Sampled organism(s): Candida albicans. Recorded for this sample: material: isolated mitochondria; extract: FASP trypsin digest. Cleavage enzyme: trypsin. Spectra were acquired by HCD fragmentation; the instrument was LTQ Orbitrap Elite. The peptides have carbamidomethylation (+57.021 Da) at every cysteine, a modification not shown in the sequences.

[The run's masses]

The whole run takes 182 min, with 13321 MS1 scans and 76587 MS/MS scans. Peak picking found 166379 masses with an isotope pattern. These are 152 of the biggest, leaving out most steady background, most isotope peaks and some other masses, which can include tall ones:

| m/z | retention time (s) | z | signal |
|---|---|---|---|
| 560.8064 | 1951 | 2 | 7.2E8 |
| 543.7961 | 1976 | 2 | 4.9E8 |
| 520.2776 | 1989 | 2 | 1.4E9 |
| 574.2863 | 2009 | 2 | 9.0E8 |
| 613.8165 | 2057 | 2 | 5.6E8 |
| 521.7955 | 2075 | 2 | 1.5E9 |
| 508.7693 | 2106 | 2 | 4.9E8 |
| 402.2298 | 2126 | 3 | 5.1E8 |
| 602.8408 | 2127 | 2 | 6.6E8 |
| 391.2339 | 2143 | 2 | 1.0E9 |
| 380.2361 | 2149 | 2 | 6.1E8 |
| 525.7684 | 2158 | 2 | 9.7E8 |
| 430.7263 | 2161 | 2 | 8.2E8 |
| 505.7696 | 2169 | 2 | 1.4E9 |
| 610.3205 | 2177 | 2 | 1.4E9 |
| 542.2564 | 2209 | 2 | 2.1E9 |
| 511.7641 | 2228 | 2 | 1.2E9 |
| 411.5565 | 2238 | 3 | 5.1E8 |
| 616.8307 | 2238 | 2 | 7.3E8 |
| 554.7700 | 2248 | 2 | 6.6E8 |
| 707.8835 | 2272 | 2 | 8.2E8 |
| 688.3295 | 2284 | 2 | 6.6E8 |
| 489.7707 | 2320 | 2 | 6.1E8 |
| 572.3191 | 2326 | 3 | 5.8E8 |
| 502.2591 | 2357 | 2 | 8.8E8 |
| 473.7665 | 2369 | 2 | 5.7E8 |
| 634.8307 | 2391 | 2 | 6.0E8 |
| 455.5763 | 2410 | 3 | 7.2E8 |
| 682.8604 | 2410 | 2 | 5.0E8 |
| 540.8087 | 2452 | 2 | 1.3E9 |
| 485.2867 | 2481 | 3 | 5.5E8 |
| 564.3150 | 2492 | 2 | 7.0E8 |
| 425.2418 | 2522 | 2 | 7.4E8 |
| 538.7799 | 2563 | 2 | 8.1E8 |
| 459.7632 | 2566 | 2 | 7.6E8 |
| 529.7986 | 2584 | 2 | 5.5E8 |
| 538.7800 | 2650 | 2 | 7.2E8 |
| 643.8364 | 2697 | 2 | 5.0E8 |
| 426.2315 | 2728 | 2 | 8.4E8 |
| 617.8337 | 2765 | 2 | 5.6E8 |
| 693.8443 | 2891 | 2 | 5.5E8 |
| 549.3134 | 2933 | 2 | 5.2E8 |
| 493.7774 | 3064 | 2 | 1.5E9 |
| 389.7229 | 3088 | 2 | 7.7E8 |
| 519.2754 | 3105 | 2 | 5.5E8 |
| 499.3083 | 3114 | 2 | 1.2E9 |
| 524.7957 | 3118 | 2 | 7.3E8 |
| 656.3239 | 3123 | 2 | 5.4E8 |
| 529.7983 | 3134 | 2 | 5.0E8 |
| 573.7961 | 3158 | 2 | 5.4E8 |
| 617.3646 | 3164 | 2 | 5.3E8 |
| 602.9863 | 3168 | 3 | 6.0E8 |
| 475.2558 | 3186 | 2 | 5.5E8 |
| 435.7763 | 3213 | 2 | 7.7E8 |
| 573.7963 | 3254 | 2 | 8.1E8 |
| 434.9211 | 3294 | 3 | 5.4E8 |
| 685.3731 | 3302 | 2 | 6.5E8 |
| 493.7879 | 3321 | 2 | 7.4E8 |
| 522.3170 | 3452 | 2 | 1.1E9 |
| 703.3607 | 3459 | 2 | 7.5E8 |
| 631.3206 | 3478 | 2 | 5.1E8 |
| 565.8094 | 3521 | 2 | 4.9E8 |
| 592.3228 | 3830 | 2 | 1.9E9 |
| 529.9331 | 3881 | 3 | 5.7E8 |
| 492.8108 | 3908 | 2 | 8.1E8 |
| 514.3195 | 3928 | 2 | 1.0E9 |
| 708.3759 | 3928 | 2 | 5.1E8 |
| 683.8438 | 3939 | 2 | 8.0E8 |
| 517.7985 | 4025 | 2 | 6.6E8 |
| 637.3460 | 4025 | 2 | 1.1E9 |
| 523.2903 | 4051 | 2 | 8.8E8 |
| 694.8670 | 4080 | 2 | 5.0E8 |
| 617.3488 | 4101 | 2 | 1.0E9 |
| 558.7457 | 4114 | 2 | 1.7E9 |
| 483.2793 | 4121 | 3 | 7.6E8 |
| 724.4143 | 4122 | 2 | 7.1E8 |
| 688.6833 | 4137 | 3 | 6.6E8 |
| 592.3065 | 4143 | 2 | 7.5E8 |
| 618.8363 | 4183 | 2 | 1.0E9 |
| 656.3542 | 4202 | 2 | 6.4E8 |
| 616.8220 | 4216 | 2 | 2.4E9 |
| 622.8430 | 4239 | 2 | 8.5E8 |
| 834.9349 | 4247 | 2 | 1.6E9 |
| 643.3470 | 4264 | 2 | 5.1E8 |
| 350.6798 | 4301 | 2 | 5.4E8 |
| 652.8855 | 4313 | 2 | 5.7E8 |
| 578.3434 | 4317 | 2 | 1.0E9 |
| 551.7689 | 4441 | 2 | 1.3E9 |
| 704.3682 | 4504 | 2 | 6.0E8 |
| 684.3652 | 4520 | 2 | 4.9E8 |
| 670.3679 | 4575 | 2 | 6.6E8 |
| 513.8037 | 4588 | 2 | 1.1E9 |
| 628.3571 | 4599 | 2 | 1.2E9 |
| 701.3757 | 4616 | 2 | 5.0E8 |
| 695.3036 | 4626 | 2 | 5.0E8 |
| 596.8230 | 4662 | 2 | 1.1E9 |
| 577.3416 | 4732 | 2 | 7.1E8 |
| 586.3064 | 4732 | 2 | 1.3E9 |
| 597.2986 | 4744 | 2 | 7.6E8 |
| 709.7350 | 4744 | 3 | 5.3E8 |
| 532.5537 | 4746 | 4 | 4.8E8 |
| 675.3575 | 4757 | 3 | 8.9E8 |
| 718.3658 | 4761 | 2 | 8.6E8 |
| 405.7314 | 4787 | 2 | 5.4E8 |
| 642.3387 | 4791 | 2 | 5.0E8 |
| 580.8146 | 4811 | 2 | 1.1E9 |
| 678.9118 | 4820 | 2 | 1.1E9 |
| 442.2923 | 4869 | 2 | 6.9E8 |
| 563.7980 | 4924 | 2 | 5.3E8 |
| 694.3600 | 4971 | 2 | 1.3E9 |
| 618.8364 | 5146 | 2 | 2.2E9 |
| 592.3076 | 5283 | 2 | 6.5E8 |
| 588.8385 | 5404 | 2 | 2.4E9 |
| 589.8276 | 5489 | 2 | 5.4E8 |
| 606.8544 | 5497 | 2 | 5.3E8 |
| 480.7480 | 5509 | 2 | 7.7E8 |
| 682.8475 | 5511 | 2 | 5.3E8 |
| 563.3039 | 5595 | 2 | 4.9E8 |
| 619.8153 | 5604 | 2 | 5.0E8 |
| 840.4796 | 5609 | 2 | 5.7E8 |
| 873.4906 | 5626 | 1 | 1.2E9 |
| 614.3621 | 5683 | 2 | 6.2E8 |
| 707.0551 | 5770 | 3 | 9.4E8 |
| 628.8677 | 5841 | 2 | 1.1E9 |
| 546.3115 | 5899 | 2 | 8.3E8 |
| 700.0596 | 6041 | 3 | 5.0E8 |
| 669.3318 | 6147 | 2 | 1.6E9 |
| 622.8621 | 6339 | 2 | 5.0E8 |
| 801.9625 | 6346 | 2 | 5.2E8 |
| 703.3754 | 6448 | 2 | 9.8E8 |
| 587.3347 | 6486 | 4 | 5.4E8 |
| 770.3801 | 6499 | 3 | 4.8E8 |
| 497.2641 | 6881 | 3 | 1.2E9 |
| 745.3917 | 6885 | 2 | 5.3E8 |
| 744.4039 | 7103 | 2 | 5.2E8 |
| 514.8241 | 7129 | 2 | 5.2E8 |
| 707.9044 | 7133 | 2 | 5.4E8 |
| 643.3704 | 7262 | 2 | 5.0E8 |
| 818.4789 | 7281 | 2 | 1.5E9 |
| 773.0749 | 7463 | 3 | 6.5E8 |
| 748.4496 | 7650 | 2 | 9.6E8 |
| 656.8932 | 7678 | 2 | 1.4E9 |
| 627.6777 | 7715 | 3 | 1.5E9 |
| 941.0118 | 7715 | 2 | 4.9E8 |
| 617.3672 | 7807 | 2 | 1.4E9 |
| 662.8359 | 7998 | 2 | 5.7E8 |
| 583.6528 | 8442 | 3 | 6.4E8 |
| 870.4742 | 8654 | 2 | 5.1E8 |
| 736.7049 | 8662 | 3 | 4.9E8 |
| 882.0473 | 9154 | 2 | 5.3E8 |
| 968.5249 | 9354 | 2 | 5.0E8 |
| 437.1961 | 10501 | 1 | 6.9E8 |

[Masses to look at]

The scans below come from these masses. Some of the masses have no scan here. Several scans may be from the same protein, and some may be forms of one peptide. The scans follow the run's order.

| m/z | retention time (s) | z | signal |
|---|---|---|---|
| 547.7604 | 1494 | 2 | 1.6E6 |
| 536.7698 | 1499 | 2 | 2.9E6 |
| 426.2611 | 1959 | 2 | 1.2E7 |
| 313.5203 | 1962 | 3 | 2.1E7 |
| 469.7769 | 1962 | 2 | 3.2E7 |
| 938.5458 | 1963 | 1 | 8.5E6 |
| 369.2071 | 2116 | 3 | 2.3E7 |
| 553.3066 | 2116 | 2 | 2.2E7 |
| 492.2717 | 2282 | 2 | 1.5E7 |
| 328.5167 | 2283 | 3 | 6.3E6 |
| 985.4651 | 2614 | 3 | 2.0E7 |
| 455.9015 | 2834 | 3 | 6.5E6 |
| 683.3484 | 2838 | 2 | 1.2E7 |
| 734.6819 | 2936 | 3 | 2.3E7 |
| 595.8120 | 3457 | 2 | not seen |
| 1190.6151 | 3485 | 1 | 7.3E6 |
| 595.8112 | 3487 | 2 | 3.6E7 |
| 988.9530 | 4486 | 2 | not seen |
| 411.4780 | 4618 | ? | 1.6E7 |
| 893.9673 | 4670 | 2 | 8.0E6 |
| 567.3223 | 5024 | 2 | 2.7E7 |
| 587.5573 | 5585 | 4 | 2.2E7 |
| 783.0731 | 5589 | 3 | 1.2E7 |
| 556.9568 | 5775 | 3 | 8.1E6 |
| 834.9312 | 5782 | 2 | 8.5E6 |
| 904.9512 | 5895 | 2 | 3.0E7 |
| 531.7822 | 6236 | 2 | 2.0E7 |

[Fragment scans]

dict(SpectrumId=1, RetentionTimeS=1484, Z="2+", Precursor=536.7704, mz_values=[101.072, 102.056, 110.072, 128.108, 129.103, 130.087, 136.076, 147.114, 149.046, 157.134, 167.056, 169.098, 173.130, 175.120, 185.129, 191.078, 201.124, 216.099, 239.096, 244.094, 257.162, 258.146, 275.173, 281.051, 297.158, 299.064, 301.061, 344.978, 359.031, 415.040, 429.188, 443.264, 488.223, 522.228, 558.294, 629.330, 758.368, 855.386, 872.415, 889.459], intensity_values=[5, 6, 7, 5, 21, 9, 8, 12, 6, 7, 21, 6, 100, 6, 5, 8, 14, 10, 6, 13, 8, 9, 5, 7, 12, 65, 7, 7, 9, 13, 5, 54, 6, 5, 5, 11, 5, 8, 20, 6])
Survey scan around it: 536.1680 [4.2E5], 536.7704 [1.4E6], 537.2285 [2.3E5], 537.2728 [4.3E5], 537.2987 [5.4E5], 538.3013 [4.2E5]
Candidates, best first:
- SINEADPAQK 0.99
Source protein: Mitochondrial 54S ribosomal protein YmL11 (CAALFM_C404820CA, Q5A693)
Fragment matches: 101.072: imm(Q), 102.056: imm(E), 129.103: y1-18, 130.087: y1-17, 147.114: y1, 169.098: internal PA, 173.130: a2, 201.124: b2, 216.099: internal NE-28, 244.094: internal NE, 257.162: y2-18, 258.146: y2-17, 275.173: y2, 297.158: b3-18, 443.264: y4, 558.294: y5, 629.330: y6, 758.368: y7, 855.386: y8-17, 872.415: y8

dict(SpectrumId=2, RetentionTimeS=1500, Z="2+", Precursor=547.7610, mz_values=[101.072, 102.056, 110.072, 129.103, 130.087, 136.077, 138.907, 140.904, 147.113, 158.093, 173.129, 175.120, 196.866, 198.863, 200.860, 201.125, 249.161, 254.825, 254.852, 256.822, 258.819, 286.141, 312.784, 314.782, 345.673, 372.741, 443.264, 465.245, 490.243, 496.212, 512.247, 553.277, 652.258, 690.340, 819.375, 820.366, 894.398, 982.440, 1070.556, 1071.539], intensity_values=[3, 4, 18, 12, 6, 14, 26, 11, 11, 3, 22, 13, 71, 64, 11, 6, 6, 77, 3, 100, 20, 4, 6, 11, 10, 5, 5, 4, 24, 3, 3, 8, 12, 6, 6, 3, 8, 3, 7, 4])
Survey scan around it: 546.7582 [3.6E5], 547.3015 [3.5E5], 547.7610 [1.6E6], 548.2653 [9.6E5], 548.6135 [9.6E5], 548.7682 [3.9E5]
Candidates, best first:
- SINEADPAQK with a sodium ion in place of a proton (+21.982 Da); the site is not settled 0.35
- another sequence or form 0.65
Source protein: Mitochondrial 54S ribosomal protein YmL11 (CAALFM_C404820CA, Q5A693), if the peptide is right
Fragment matches: 101.072: imm(Q), 102.056: imm(E), 129.103: y1-18, 130.087: y1-17, 147.113: y1, 173.129: a2, 201.125: b2, 443.264: y4, 652.258: b6, 894.398: y8

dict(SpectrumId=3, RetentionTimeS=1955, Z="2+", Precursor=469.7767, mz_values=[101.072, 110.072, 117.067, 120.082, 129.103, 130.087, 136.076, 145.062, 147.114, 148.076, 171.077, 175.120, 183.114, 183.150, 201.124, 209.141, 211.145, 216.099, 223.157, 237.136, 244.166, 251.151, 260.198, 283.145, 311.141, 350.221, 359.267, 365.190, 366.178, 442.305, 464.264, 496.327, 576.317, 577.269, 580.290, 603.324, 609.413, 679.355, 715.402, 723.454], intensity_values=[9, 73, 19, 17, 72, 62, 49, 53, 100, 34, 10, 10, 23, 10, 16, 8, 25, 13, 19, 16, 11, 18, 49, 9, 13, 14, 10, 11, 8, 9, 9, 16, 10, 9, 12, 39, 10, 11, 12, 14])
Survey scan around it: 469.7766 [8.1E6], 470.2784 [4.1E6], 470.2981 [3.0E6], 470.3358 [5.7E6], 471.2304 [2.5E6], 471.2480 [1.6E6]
Candidates, best first:
- SGANLHVIK 0.99
Source protein: Mitochondrial 54S ribosomal protein YmL11 (CAALFM_C404820CA, Q5A693)
Fragment matches: 110.072: imm(H), 117.067: a2, 129.103: y1-18, 130.087: y1-17, 145.062: b2, 147.114: y1, 209.141: internal HV-28, 216.099: b3, 223.157: internal LH-28, 237.136: internal HV, 251.151: internal LH, 260.198: y2, 350.221: internal LHV, 359.267: y3, 464.264: internal NLHV, 496.327: y4, 580.290: b6, 609.413: y5, 679.355: b7, 723.454: y6

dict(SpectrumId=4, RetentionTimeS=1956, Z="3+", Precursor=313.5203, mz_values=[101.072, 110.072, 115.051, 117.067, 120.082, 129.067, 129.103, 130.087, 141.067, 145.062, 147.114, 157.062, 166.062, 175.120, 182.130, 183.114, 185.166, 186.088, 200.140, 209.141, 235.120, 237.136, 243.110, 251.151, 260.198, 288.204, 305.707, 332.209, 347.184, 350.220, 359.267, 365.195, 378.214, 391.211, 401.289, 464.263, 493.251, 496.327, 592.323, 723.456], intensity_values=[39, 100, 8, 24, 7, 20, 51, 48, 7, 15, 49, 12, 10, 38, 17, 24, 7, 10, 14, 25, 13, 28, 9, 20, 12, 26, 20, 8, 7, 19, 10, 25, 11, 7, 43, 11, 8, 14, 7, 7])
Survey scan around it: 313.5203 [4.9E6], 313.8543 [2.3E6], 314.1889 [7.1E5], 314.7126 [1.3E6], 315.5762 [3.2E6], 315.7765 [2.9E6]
The same neutral mass as scan 3, in a different charge state and at about the same time. Shared peaks include that scan's b2, y1, y2, y3, y4 and y6.
Candidates, best first:
- SGANLHVIK 0.99
Source protein: Mitochondrial 54S ribosomal protein YmL11 (CAALFM_C404820CA, Q5A693)
Fragment matches: 110.072: imm(H), 117.067: a2, 129.103: y1-18, 130.087: y1-17, 145.062: b2, 147.114: y1, 243.110: internal GAN, 260.198: y2, 350.220: internal LHV, 359.267: y3, 365.195: internal NLH, 464.263: internal NLHV, 496.327: y4, 723.456: y6

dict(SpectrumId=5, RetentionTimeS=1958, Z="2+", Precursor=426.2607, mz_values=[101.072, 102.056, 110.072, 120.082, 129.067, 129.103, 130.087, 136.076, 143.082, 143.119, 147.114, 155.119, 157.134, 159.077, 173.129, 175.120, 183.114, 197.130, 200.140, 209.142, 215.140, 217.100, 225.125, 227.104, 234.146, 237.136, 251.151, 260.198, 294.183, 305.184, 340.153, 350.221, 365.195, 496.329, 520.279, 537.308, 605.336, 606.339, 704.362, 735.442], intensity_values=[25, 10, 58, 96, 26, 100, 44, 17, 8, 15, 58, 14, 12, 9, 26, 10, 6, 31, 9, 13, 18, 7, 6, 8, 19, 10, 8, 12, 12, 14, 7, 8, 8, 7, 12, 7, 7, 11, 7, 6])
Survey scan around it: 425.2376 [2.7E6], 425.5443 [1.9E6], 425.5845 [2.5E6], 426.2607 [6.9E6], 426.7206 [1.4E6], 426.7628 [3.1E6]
Against scan 3, this peptide measures about 87.03 Da lighter. Shared peaks include scan 3's y1, y2 and y4. Moved by the same mass: that scan's b3 to 129.067 (b2 here).
Candidates, best first:
- GANLHVIK 0.95
Source protein: Mitochondrial 54S ribosomal protein YmL11 (CAALFM_C404820CA, Q5A693)
Fragment matches: 101.072: a2, 110.072: imm(H), 129.067: b2, 129.103: y1-18, 130.087: y1-17, 147.114: y1, 260.198: y2, 350.221: internal LHV, 365.195: internal NLH, 496.329: y4

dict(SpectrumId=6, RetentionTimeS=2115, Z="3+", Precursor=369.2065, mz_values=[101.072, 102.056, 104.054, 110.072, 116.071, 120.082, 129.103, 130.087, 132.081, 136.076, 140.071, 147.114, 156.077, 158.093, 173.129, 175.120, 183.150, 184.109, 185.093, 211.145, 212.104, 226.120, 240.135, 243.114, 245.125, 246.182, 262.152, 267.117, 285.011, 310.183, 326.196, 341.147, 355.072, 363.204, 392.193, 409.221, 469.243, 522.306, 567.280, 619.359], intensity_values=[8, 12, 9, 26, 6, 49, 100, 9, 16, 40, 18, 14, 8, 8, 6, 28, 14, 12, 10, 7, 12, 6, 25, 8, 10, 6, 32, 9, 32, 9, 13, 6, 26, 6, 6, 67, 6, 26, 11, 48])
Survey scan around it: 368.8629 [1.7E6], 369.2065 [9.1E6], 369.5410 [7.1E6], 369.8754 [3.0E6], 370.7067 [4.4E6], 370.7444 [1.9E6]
Candidates, best first:
- QTEKPLFSR 0.99
Source protein: Mitochondrial 54S ribosomal protein YmL11 (CAALFM_C404820CA, Q5A693)
Fragment matches: 101.072: a1, 102.056: imm(E), 120.082: imm(F), 158.093: y1-17, 175.120: y1, 183.150: internal PL-28, 211.145: internal PL, 212.104: b2-18, 245.125: y2-17, 262.152: y2, 310.183: y5^2+, 341.147: b3-18, 363.204: precursor-18^3+, 392.193: y3-17, 409.221: y3, 469.243: b4-18, 522.306: y4, 567.280: b5-17, 619.359: y5

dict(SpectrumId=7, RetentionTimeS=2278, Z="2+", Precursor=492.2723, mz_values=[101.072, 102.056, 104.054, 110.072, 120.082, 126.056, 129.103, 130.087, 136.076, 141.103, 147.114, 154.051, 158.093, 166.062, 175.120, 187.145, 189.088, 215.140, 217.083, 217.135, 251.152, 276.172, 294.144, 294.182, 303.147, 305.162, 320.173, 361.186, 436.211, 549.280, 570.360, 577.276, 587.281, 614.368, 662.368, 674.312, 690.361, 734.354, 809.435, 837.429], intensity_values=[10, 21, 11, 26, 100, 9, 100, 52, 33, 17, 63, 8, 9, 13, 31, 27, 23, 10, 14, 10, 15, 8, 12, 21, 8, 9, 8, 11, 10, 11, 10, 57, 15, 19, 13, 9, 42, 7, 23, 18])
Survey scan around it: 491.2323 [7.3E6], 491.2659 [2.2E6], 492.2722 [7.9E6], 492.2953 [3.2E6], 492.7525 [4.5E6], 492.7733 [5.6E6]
Candidates, best first:
- YRQELFK 0.98
Source protein: Mitochondrial 54S ribosomal protein YmL11 (CAALFM_C404820CA, Q5A693)
Fragment matches: 101.072: imm(Q), 102.056: imm(E), 120.082: imm(F), 129.103: y1-18, 130.087: y1-17, 136.076: imm(Y), 147.114: y1, 276.172: y2-18, 294.182: y2, 303.147: b2-17, 320.173: b2, 549.280: a4, 577.276: b4, 662.368: a5, 690.361: b5, 809.435: a6, 837.429: b6

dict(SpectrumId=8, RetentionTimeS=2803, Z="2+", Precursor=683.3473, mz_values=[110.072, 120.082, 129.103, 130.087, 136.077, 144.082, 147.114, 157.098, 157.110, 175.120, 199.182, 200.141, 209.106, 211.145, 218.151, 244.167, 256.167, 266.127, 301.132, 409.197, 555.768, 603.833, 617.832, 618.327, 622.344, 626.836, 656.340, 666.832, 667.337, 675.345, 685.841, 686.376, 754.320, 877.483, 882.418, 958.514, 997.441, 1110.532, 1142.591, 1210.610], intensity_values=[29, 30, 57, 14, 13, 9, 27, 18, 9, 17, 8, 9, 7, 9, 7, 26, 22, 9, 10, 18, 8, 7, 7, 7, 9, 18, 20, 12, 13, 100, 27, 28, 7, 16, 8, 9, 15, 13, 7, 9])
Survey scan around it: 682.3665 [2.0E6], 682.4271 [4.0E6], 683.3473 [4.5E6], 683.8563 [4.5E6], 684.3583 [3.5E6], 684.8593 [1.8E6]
Candidates, best first:
- GVVLDKDNCFAK 0.99
Source protein: Phosphatidylglycerophosphatase (CAALFM_C601340CA, A0A1D8PPL4)
Fragment matches: 120.082: imm(F), 129.103: a2, 130.087: y1-17, 147.114: y1, 157.098: b2, 200.141: y2-18, 218.151: y2, 256.167: b3, 555.768: y9^2+, 754.320: y6, 882.418: y7, 997.441: y8, 1110.532: y9

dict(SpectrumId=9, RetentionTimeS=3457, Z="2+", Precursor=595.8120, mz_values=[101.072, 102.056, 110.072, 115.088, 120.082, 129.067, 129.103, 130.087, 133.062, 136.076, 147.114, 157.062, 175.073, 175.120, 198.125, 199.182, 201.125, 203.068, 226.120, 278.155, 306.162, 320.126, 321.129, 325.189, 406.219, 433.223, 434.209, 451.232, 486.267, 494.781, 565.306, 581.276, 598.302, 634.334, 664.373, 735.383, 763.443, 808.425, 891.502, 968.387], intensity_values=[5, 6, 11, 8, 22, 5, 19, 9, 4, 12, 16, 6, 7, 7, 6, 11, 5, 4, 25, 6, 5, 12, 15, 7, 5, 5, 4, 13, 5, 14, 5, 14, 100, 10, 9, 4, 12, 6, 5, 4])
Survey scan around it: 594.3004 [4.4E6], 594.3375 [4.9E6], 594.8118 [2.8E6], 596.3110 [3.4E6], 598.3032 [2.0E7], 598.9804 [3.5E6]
Candidates, best first:
- SDPQVVTSVMK 0.99
Source protein: Mitochondrial 54S ribosomal protein YmL11 (CAALFM_C404820CA, Q5A693)
Fragment matches: 101.072: imm(Q), 129.103: y1-18, 130.087: y1-17, 147.114: y1, 175.073: a2, 203.068: b2, 278.155: y2, 325.189: internal PQV, 486.267: y9-17^2+, 494.781: y9^2+, 565.306: y5, 664.373: y6, 763.443: y7, 891.502: y8

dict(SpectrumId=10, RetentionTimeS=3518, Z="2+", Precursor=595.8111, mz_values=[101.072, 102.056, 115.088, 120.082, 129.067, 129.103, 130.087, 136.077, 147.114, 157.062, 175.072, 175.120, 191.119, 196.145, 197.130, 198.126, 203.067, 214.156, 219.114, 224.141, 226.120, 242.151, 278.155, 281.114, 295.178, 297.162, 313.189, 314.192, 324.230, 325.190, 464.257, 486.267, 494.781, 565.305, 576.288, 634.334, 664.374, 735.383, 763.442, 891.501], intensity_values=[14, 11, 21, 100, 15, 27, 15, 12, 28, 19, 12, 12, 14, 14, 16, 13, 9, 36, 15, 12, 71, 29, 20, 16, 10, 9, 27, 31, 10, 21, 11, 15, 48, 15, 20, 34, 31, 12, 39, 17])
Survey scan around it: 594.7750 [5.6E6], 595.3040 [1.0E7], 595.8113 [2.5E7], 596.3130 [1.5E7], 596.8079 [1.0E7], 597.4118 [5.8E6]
The same precursor as scan 9. The peaks in common include that scan's b2, y1, y2, y5, y6, y7, y8 and y9^2+.
Candidates, best first:
- SDPQVVTSVMK 0.99
Source protein: Mitochondrial 54S ribosomal protein YmL11 (CAALFM_C404820CA, Q5A693)
Fragment matches: 101.072: imm(Q), 129.103: y1-18, 130.087: y1-17, 147.114: y1, 175.072: a2, 203.067: b2, 278.155: y2, 325.190: internal PQV, 464.257: y4, 486.267: y9-17^2+, 494.781: y9^2+, 565.305: y5, 664.374: y6, 763.442: y7, 891.501: y8

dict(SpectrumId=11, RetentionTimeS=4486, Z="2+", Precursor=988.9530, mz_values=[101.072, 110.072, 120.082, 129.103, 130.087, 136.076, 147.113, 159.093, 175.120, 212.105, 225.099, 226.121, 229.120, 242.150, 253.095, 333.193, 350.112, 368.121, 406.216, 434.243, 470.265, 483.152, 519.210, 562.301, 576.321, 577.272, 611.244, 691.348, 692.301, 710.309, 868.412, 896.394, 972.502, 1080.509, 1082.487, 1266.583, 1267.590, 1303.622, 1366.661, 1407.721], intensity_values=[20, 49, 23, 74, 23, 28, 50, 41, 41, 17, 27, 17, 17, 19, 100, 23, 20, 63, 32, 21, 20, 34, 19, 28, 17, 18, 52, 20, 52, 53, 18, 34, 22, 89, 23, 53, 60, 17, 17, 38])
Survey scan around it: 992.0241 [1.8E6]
Candidates, best first:
- DHDDKVWPEYEQTWK with an M+1 precursor 0.99
Source protein: Phosphatidylglycerophosphatase (CAALFM_C601340CA, A0A1D8PPL4)
Fragment matches: 101.072: imm(Q), 110.072: imm(H), 129.103: y1-18, 130.087: y1-17, 136.076: imm(Y), 147.113: y1, 159.093: imm(W), 225.099: a2, 253.095: b2, 333.193: y2, 350.112: b3-18, 368.121: b3, 434.243: y3, 483.152: b4, 519.210: internal PEYE, 562.301: y4, 611.244: b5, 691.348: y5, 692.301: b6-18, 710.309: b6, 896.394: b7, 1080.509: y8, 1266.583: y9, 1267.590: y9 isotope

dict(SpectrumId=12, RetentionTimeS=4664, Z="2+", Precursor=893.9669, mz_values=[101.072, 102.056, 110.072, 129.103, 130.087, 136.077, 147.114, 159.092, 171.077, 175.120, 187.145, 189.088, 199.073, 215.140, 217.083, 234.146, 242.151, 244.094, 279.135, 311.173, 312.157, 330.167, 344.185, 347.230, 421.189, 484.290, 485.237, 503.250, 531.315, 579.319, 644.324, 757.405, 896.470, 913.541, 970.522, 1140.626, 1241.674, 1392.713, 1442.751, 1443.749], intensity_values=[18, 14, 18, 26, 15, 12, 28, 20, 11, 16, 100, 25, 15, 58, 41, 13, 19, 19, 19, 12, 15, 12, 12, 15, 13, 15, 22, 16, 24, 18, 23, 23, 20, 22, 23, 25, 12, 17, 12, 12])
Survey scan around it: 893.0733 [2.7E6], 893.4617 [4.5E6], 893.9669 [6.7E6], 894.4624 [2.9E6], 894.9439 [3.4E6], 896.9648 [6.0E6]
Candidates, best first:
- TLESNTGINVLCHSIK with an M+1 precursor 0.99
Source protein: Phosphatidylglycerophosphatase (CAALFM_C601340CA, A0A1D8PPL4)
Fragment matches: 102.056: imm(E), 110.072: imm(H), 129.103: y1-18, 130.087: y1-17, 147.114: y1, 187.145: a2, 189.088: internal ES-28, 199.073: internal ES-18, 215.140: b2, 217.083: internal ES, 312.157: internal LES-18, 330.167: internal LES, 344.185: b3, 347.230: y3, 484.290: y4, 644.324: y5, 757.405: y6, 970.522: y8, 1140.626: y10, 1241.674: y11, 1442.751: y13, 1443.749: y13 isotope

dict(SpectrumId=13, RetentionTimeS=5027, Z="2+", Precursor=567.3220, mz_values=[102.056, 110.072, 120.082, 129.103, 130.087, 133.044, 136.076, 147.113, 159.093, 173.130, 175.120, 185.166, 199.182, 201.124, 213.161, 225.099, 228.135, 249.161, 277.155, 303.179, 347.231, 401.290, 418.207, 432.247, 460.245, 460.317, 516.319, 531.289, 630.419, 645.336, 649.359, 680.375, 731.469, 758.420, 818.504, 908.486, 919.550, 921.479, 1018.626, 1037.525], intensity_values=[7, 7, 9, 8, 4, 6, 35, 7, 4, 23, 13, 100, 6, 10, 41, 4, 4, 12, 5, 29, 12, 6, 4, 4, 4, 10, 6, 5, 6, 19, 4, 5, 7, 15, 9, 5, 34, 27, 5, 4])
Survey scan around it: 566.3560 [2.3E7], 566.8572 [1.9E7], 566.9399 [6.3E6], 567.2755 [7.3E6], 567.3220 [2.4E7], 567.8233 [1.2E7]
Candidates, best first:
- VLYLNLDQR 0.99
Source protein: Mitochondrial 54S ribosomal protein YmL11 (CAALFM_C404820CA, Q5A693)
Fragment matches: 136.076: imm(Y), 175.120: y1, 185.166: a2, 213.161: b2, 228.135: internal LN, 249.161: internal LY-28, 277.155: internal LY, 303.179: y2, 418.207: y3, 531.289: y4, 645.336: y5, 758.420: y6, 921.479: y7
Likely interfering peptide: IVTSTGILSLK (2+, m/z 566.36): 147.113: y1, 347.231: y3, 460.317: y4, 630.419: y6, 731.469: y7, 818.504: y8, 919.550: y9, 1018.626: y10

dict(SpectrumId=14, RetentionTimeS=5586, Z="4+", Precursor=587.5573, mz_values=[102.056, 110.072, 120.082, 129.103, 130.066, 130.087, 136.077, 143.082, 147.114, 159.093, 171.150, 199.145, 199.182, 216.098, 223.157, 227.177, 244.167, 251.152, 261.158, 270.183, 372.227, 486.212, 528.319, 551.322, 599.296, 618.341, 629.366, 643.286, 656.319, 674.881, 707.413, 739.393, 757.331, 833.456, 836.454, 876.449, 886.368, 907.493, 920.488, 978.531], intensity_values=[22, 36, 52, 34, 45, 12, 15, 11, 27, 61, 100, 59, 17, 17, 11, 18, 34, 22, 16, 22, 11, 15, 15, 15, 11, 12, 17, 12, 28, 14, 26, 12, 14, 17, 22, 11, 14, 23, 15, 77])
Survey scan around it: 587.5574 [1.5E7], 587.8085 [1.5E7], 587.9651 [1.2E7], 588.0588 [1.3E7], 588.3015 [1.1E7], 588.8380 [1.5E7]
Candidates, best first:
- HLYDNNEILLFVHHNNLNK 0.99
Source protein: Mitochondrial 54S ribosomal protein YmL11 (CAALFM_C404820CA, Q5A693)
Fragment matches: 102.056: imm(E), 110.072: imm(H), 120.082: imm(F), 129.103: y1-18, 130.087: y1-17, 136.077: imm(Y), 147.114: y1, 223.157: a2, 251.152: b2, 261.158: y2, 618.341: y10^2+, 643.286: b5, 674.881: y11^2+, 739.393: y6, 757.331: b6, 876.449: y7, 886.368: b7
Likely interfering peptide: HGQYLGWSGFTGVGAPK (3+, m/z 587.97): 244.167: y2, 372.227: y4, 486.212: b4, 528.319: y6, 599.296: b5, 629.366: y7, 656.319: b6, 833.456: y9, 920.488: y10

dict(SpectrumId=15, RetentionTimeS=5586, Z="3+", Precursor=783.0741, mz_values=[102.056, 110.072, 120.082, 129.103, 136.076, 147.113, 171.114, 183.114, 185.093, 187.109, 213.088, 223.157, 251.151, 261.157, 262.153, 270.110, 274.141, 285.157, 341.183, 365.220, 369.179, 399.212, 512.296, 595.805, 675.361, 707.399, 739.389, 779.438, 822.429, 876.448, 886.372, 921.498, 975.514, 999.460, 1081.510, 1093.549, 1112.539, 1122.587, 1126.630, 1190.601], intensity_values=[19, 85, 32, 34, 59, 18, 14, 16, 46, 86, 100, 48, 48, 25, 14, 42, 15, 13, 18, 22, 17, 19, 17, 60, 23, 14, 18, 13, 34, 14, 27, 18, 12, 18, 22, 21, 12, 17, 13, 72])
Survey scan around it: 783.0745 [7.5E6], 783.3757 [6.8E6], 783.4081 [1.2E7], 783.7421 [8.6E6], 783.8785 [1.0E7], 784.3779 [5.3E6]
The same neutral mass as scan 14, in a different charge state and at about the same time. The peaks in common include scan 14's b2, b7, y1, y2, y6 and y7.
Candidates, best first:
- HLYDNNEILLFVHHNNLNK 0.99
Source protein: Mitochondrial 54S ribosomal protein YmL11 (CAALFM_C404820CA, Q5A693)
Fragment matches: 102.056: imm(E), 110.072: imm(H), 120.082: imm(F), 129.103: y1-18, 136.076: imm(Y), 147.113: y1, 223.157: a2, 251.151: b2, 261.157: y2, 739.389: y6, 876.448: y7, 886.372: b7, 975.514: y8, 999.460: b8, 1112.539: b9, 1122.587: y9

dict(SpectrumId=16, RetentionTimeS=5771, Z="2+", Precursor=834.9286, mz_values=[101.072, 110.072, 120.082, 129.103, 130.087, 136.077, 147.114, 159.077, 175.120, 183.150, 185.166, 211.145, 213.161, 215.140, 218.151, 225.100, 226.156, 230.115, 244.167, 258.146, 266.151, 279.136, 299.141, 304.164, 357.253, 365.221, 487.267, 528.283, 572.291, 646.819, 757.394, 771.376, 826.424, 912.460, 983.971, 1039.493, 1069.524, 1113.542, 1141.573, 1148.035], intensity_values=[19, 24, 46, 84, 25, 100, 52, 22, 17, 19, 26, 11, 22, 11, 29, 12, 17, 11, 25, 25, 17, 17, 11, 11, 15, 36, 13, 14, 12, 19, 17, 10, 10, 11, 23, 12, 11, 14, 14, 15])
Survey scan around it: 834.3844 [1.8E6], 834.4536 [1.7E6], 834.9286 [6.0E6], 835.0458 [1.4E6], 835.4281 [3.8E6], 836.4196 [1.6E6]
Candidates, best first:
- KPGCLNEITQYFAK 0.99
Source protein: Phosphatidylglycerophosphatase (CAALFM_C601340CA, A0A1D8PPL4)
Fragment matches: 101.072: imm(Q), 120.082: imm(F), 129.103: y1-18, 130.087: y1-17, 136.077: imm(Y), 147.114: y1, 215.140: internal IT, 218.151: y2, 226.156: b2, 230.115: internal TQ, 266.151: b3-17, 365.221: y3, 528.283: y4, 757.394: y6, 826.424: precursor-17^2+, 912.460: b8, 1141.573: b10

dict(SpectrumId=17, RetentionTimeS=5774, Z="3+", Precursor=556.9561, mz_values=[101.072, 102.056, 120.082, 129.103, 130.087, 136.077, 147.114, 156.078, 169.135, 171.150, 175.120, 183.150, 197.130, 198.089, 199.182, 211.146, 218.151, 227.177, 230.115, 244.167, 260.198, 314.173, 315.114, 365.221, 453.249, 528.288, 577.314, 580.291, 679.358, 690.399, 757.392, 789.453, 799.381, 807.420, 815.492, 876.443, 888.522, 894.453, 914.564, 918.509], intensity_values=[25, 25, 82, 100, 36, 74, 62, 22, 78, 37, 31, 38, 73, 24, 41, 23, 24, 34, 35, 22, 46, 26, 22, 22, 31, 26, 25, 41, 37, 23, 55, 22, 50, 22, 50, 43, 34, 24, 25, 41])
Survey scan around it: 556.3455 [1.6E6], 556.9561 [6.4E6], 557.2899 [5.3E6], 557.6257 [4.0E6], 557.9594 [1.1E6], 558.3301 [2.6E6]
Same neutral mass as scan 16, at another charge and at about the same time. Shared peaks include scan 16's y1, y2, y3, y4 and y6.
Candidates, best first:
- KPGCLNEITQYFAK 0.90
Source protein: Phosphatidylglycerophosphatase (CAALFM_C601340CA, A0A1D8PPL4)
Fragment matches: 101.072: imm(Q), 102.056: imm(E), 120.082: imm(F), 129.103: y1-18, 130.087: y1-17, 136.077: imm(Y), 147.114: y1, 218.151: y2, 315.114: internal PGC, 365.221: y3, 528.288: y4, 757.392: y6, 799.381: b7, 894.453: b8-18

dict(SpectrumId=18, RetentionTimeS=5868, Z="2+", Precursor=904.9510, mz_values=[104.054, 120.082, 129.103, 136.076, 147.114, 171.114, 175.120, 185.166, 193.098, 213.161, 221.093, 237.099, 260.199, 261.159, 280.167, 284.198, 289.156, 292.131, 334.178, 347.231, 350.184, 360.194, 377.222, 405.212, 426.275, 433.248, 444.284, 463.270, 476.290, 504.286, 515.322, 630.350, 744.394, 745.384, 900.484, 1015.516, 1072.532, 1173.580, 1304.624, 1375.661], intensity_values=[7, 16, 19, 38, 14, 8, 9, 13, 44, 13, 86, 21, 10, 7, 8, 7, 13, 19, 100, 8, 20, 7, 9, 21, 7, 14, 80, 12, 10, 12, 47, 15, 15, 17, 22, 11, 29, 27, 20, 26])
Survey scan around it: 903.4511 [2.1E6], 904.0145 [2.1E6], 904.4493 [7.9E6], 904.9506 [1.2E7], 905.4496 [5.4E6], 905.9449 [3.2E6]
Candidates, best first: unidentified

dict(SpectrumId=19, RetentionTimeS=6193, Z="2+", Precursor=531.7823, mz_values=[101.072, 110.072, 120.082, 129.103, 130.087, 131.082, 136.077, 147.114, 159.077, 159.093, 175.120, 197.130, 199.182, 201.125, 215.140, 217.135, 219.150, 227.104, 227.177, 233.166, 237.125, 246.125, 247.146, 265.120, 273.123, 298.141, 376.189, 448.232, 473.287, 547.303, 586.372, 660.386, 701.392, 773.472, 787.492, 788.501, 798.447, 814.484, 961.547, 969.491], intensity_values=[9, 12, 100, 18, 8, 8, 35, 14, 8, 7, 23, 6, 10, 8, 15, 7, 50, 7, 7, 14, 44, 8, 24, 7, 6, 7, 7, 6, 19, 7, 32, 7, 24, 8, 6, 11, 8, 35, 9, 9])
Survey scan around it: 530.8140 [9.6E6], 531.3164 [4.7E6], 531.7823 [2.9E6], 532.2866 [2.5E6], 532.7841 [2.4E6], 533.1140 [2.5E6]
Candidates, best first:
- TYLIDFYK 0.90
Source protein: Mitochondrial 54S ribosomal protein YmL11 (CAALFM_C404820CA, Q5A693)
Fragment matches: 120.082: imm(F), 129.103: y1-18, 130.087: y1-17, 136.077: imm(Y), 147.114: y1, 237.125: a2, 265.120: b2, 376.189: internal IDF, 798.447: y6

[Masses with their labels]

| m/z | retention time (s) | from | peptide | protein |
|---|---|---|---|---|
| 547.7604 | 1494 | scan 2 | SINEADPAQK with a sodium ion in place of a proton (+21.982 Da) (unlocalised) (only a guess) | Mitochondrial 54S ribosomal protein YmL11 (Q5A693), if the peptide is right |
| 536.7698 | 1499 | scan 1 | SINEADPAQK | Mitochondrial 54S ribosomal protein YmL11 (Q5A693) |
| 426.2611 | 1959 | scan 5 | GANLHVIK | Mitochondrial 54S ribosomal protein YmL11 (Q5A693) |
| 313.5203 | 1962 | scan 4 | SGANLHVIK | Mitochondrial 54S ribosomal protein YmL11 (Q5A693) |
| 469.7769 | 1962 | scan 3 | SGANLHVIK | Mitochondrial 54S ribosomal protein YmL11 (Q5A693) |
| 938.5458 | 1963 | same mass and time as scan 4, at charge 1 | SGANLHVIK | Mitochondrial 54S ribosomal protein YmL11 (Q5A693) |
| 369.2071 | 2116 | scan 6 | QTEKPLFSR | Mitochondrial 54S ribosomal protein YmL11 (Q5A693) |
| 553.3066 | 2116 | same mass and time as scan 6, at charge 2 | QTEKPLFSR | Mitochondrial 54S ribosomal protein YmL11 (Q5A693) |
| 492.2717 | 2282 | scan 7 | YRQELFK | Mitochondrial 54S ribosomal protein YmL11 (Q5A693) |
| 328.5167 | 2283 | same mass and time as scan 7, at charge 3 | YRQELFK | Mitochondrial 54S ribosomal protein YmL11 (Q5A693) |
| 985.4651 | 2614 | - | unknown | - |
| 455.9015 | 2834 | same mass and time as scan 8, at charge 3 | GVVLDKDNCFAK | Phosphatidylglycerophosphatase (A0A1D8PPL4) |
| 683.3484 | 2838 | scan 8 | GVVLDKDNCFAK | Phosphatidylglycerophosphatase (A0A1D8PPL4) |
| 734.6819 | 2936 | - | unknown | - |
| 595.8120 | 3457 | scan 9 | SDPQVVTSVMK | Mitochondrial 54S ribosomal protein YmL11 (Q5A693) |
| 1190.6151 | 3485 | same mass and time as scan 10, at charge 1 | SDPQVVTSVMK | Mitochondrial 54S ribosomal protein YmL11 (Q5A693) |
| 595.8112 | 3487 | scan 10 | SDPQVVTSVMK | Mitochondrial 54S ribosomal protein YmL11 (Q5A693) |
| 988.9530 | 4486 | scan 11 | DHDDKVWPEYEQTWK with an M+1 precursor | Phosphatidylglycerophosphatase (A0A1D8PPL4) |
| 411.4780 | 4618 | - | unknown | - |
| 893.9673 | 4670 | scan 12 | TLESNTGINVLCHSIK with an M+1 precursor | Phosphatidylglycerophosphatase (A0A1D8PPL4) |
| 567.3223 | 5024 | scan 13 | VLYLNLDQR | Mitochondrial 54S ribosomal protein YmL11 (Q5A693) |
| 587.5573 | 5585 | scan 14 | HLYDNNEILLFVHHNNLNK | Mitochondrial 54S ribosomal protein YmL11 (Q5A693) |
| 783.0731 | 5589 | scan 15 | HLYDNNEILLFVHHNNLNK | Mitochondrial 54S ribosomal protein YmL11 (Q5A693) |
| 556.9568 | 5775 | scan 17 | KPGCLNEITQYFAK | Phosphatidylglycerophosphatase (A0A1D8PPL4) |
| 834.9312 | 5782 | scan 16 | KPGCLNEITQYFAK | Phosphatidylglycerophosphatase (A0A1D8PPL4) |
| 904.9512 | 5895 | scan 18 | unknown | - |
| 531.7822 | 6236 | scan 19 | TYLIDFYK | Mitochondrial 54S ribosomal protein YmL11 (Q5A693) |

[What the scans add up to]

- Scans 1, 3, 4, 5, 6, 7, 9, 10, 13, 14, 15 and 19: 9 peptides of Mitochondrial 54S ribosomal protein YmL11 (CAALFM_C404820CA, Q5A693). These scans cover residues 54-62, 64-90, 96-111, 121-130, 159-169 and 233-241 of its 258 residues. Scan 2 may belong here too.
- Scans 8, 11, 12, 16 and 17: 4 peptides of Phosphatidylglycerophosphatase (CAALFM_C601340CA, A0A1D8PPL4). These scans cover residues 50-76 and 107-136 of its 205 residues.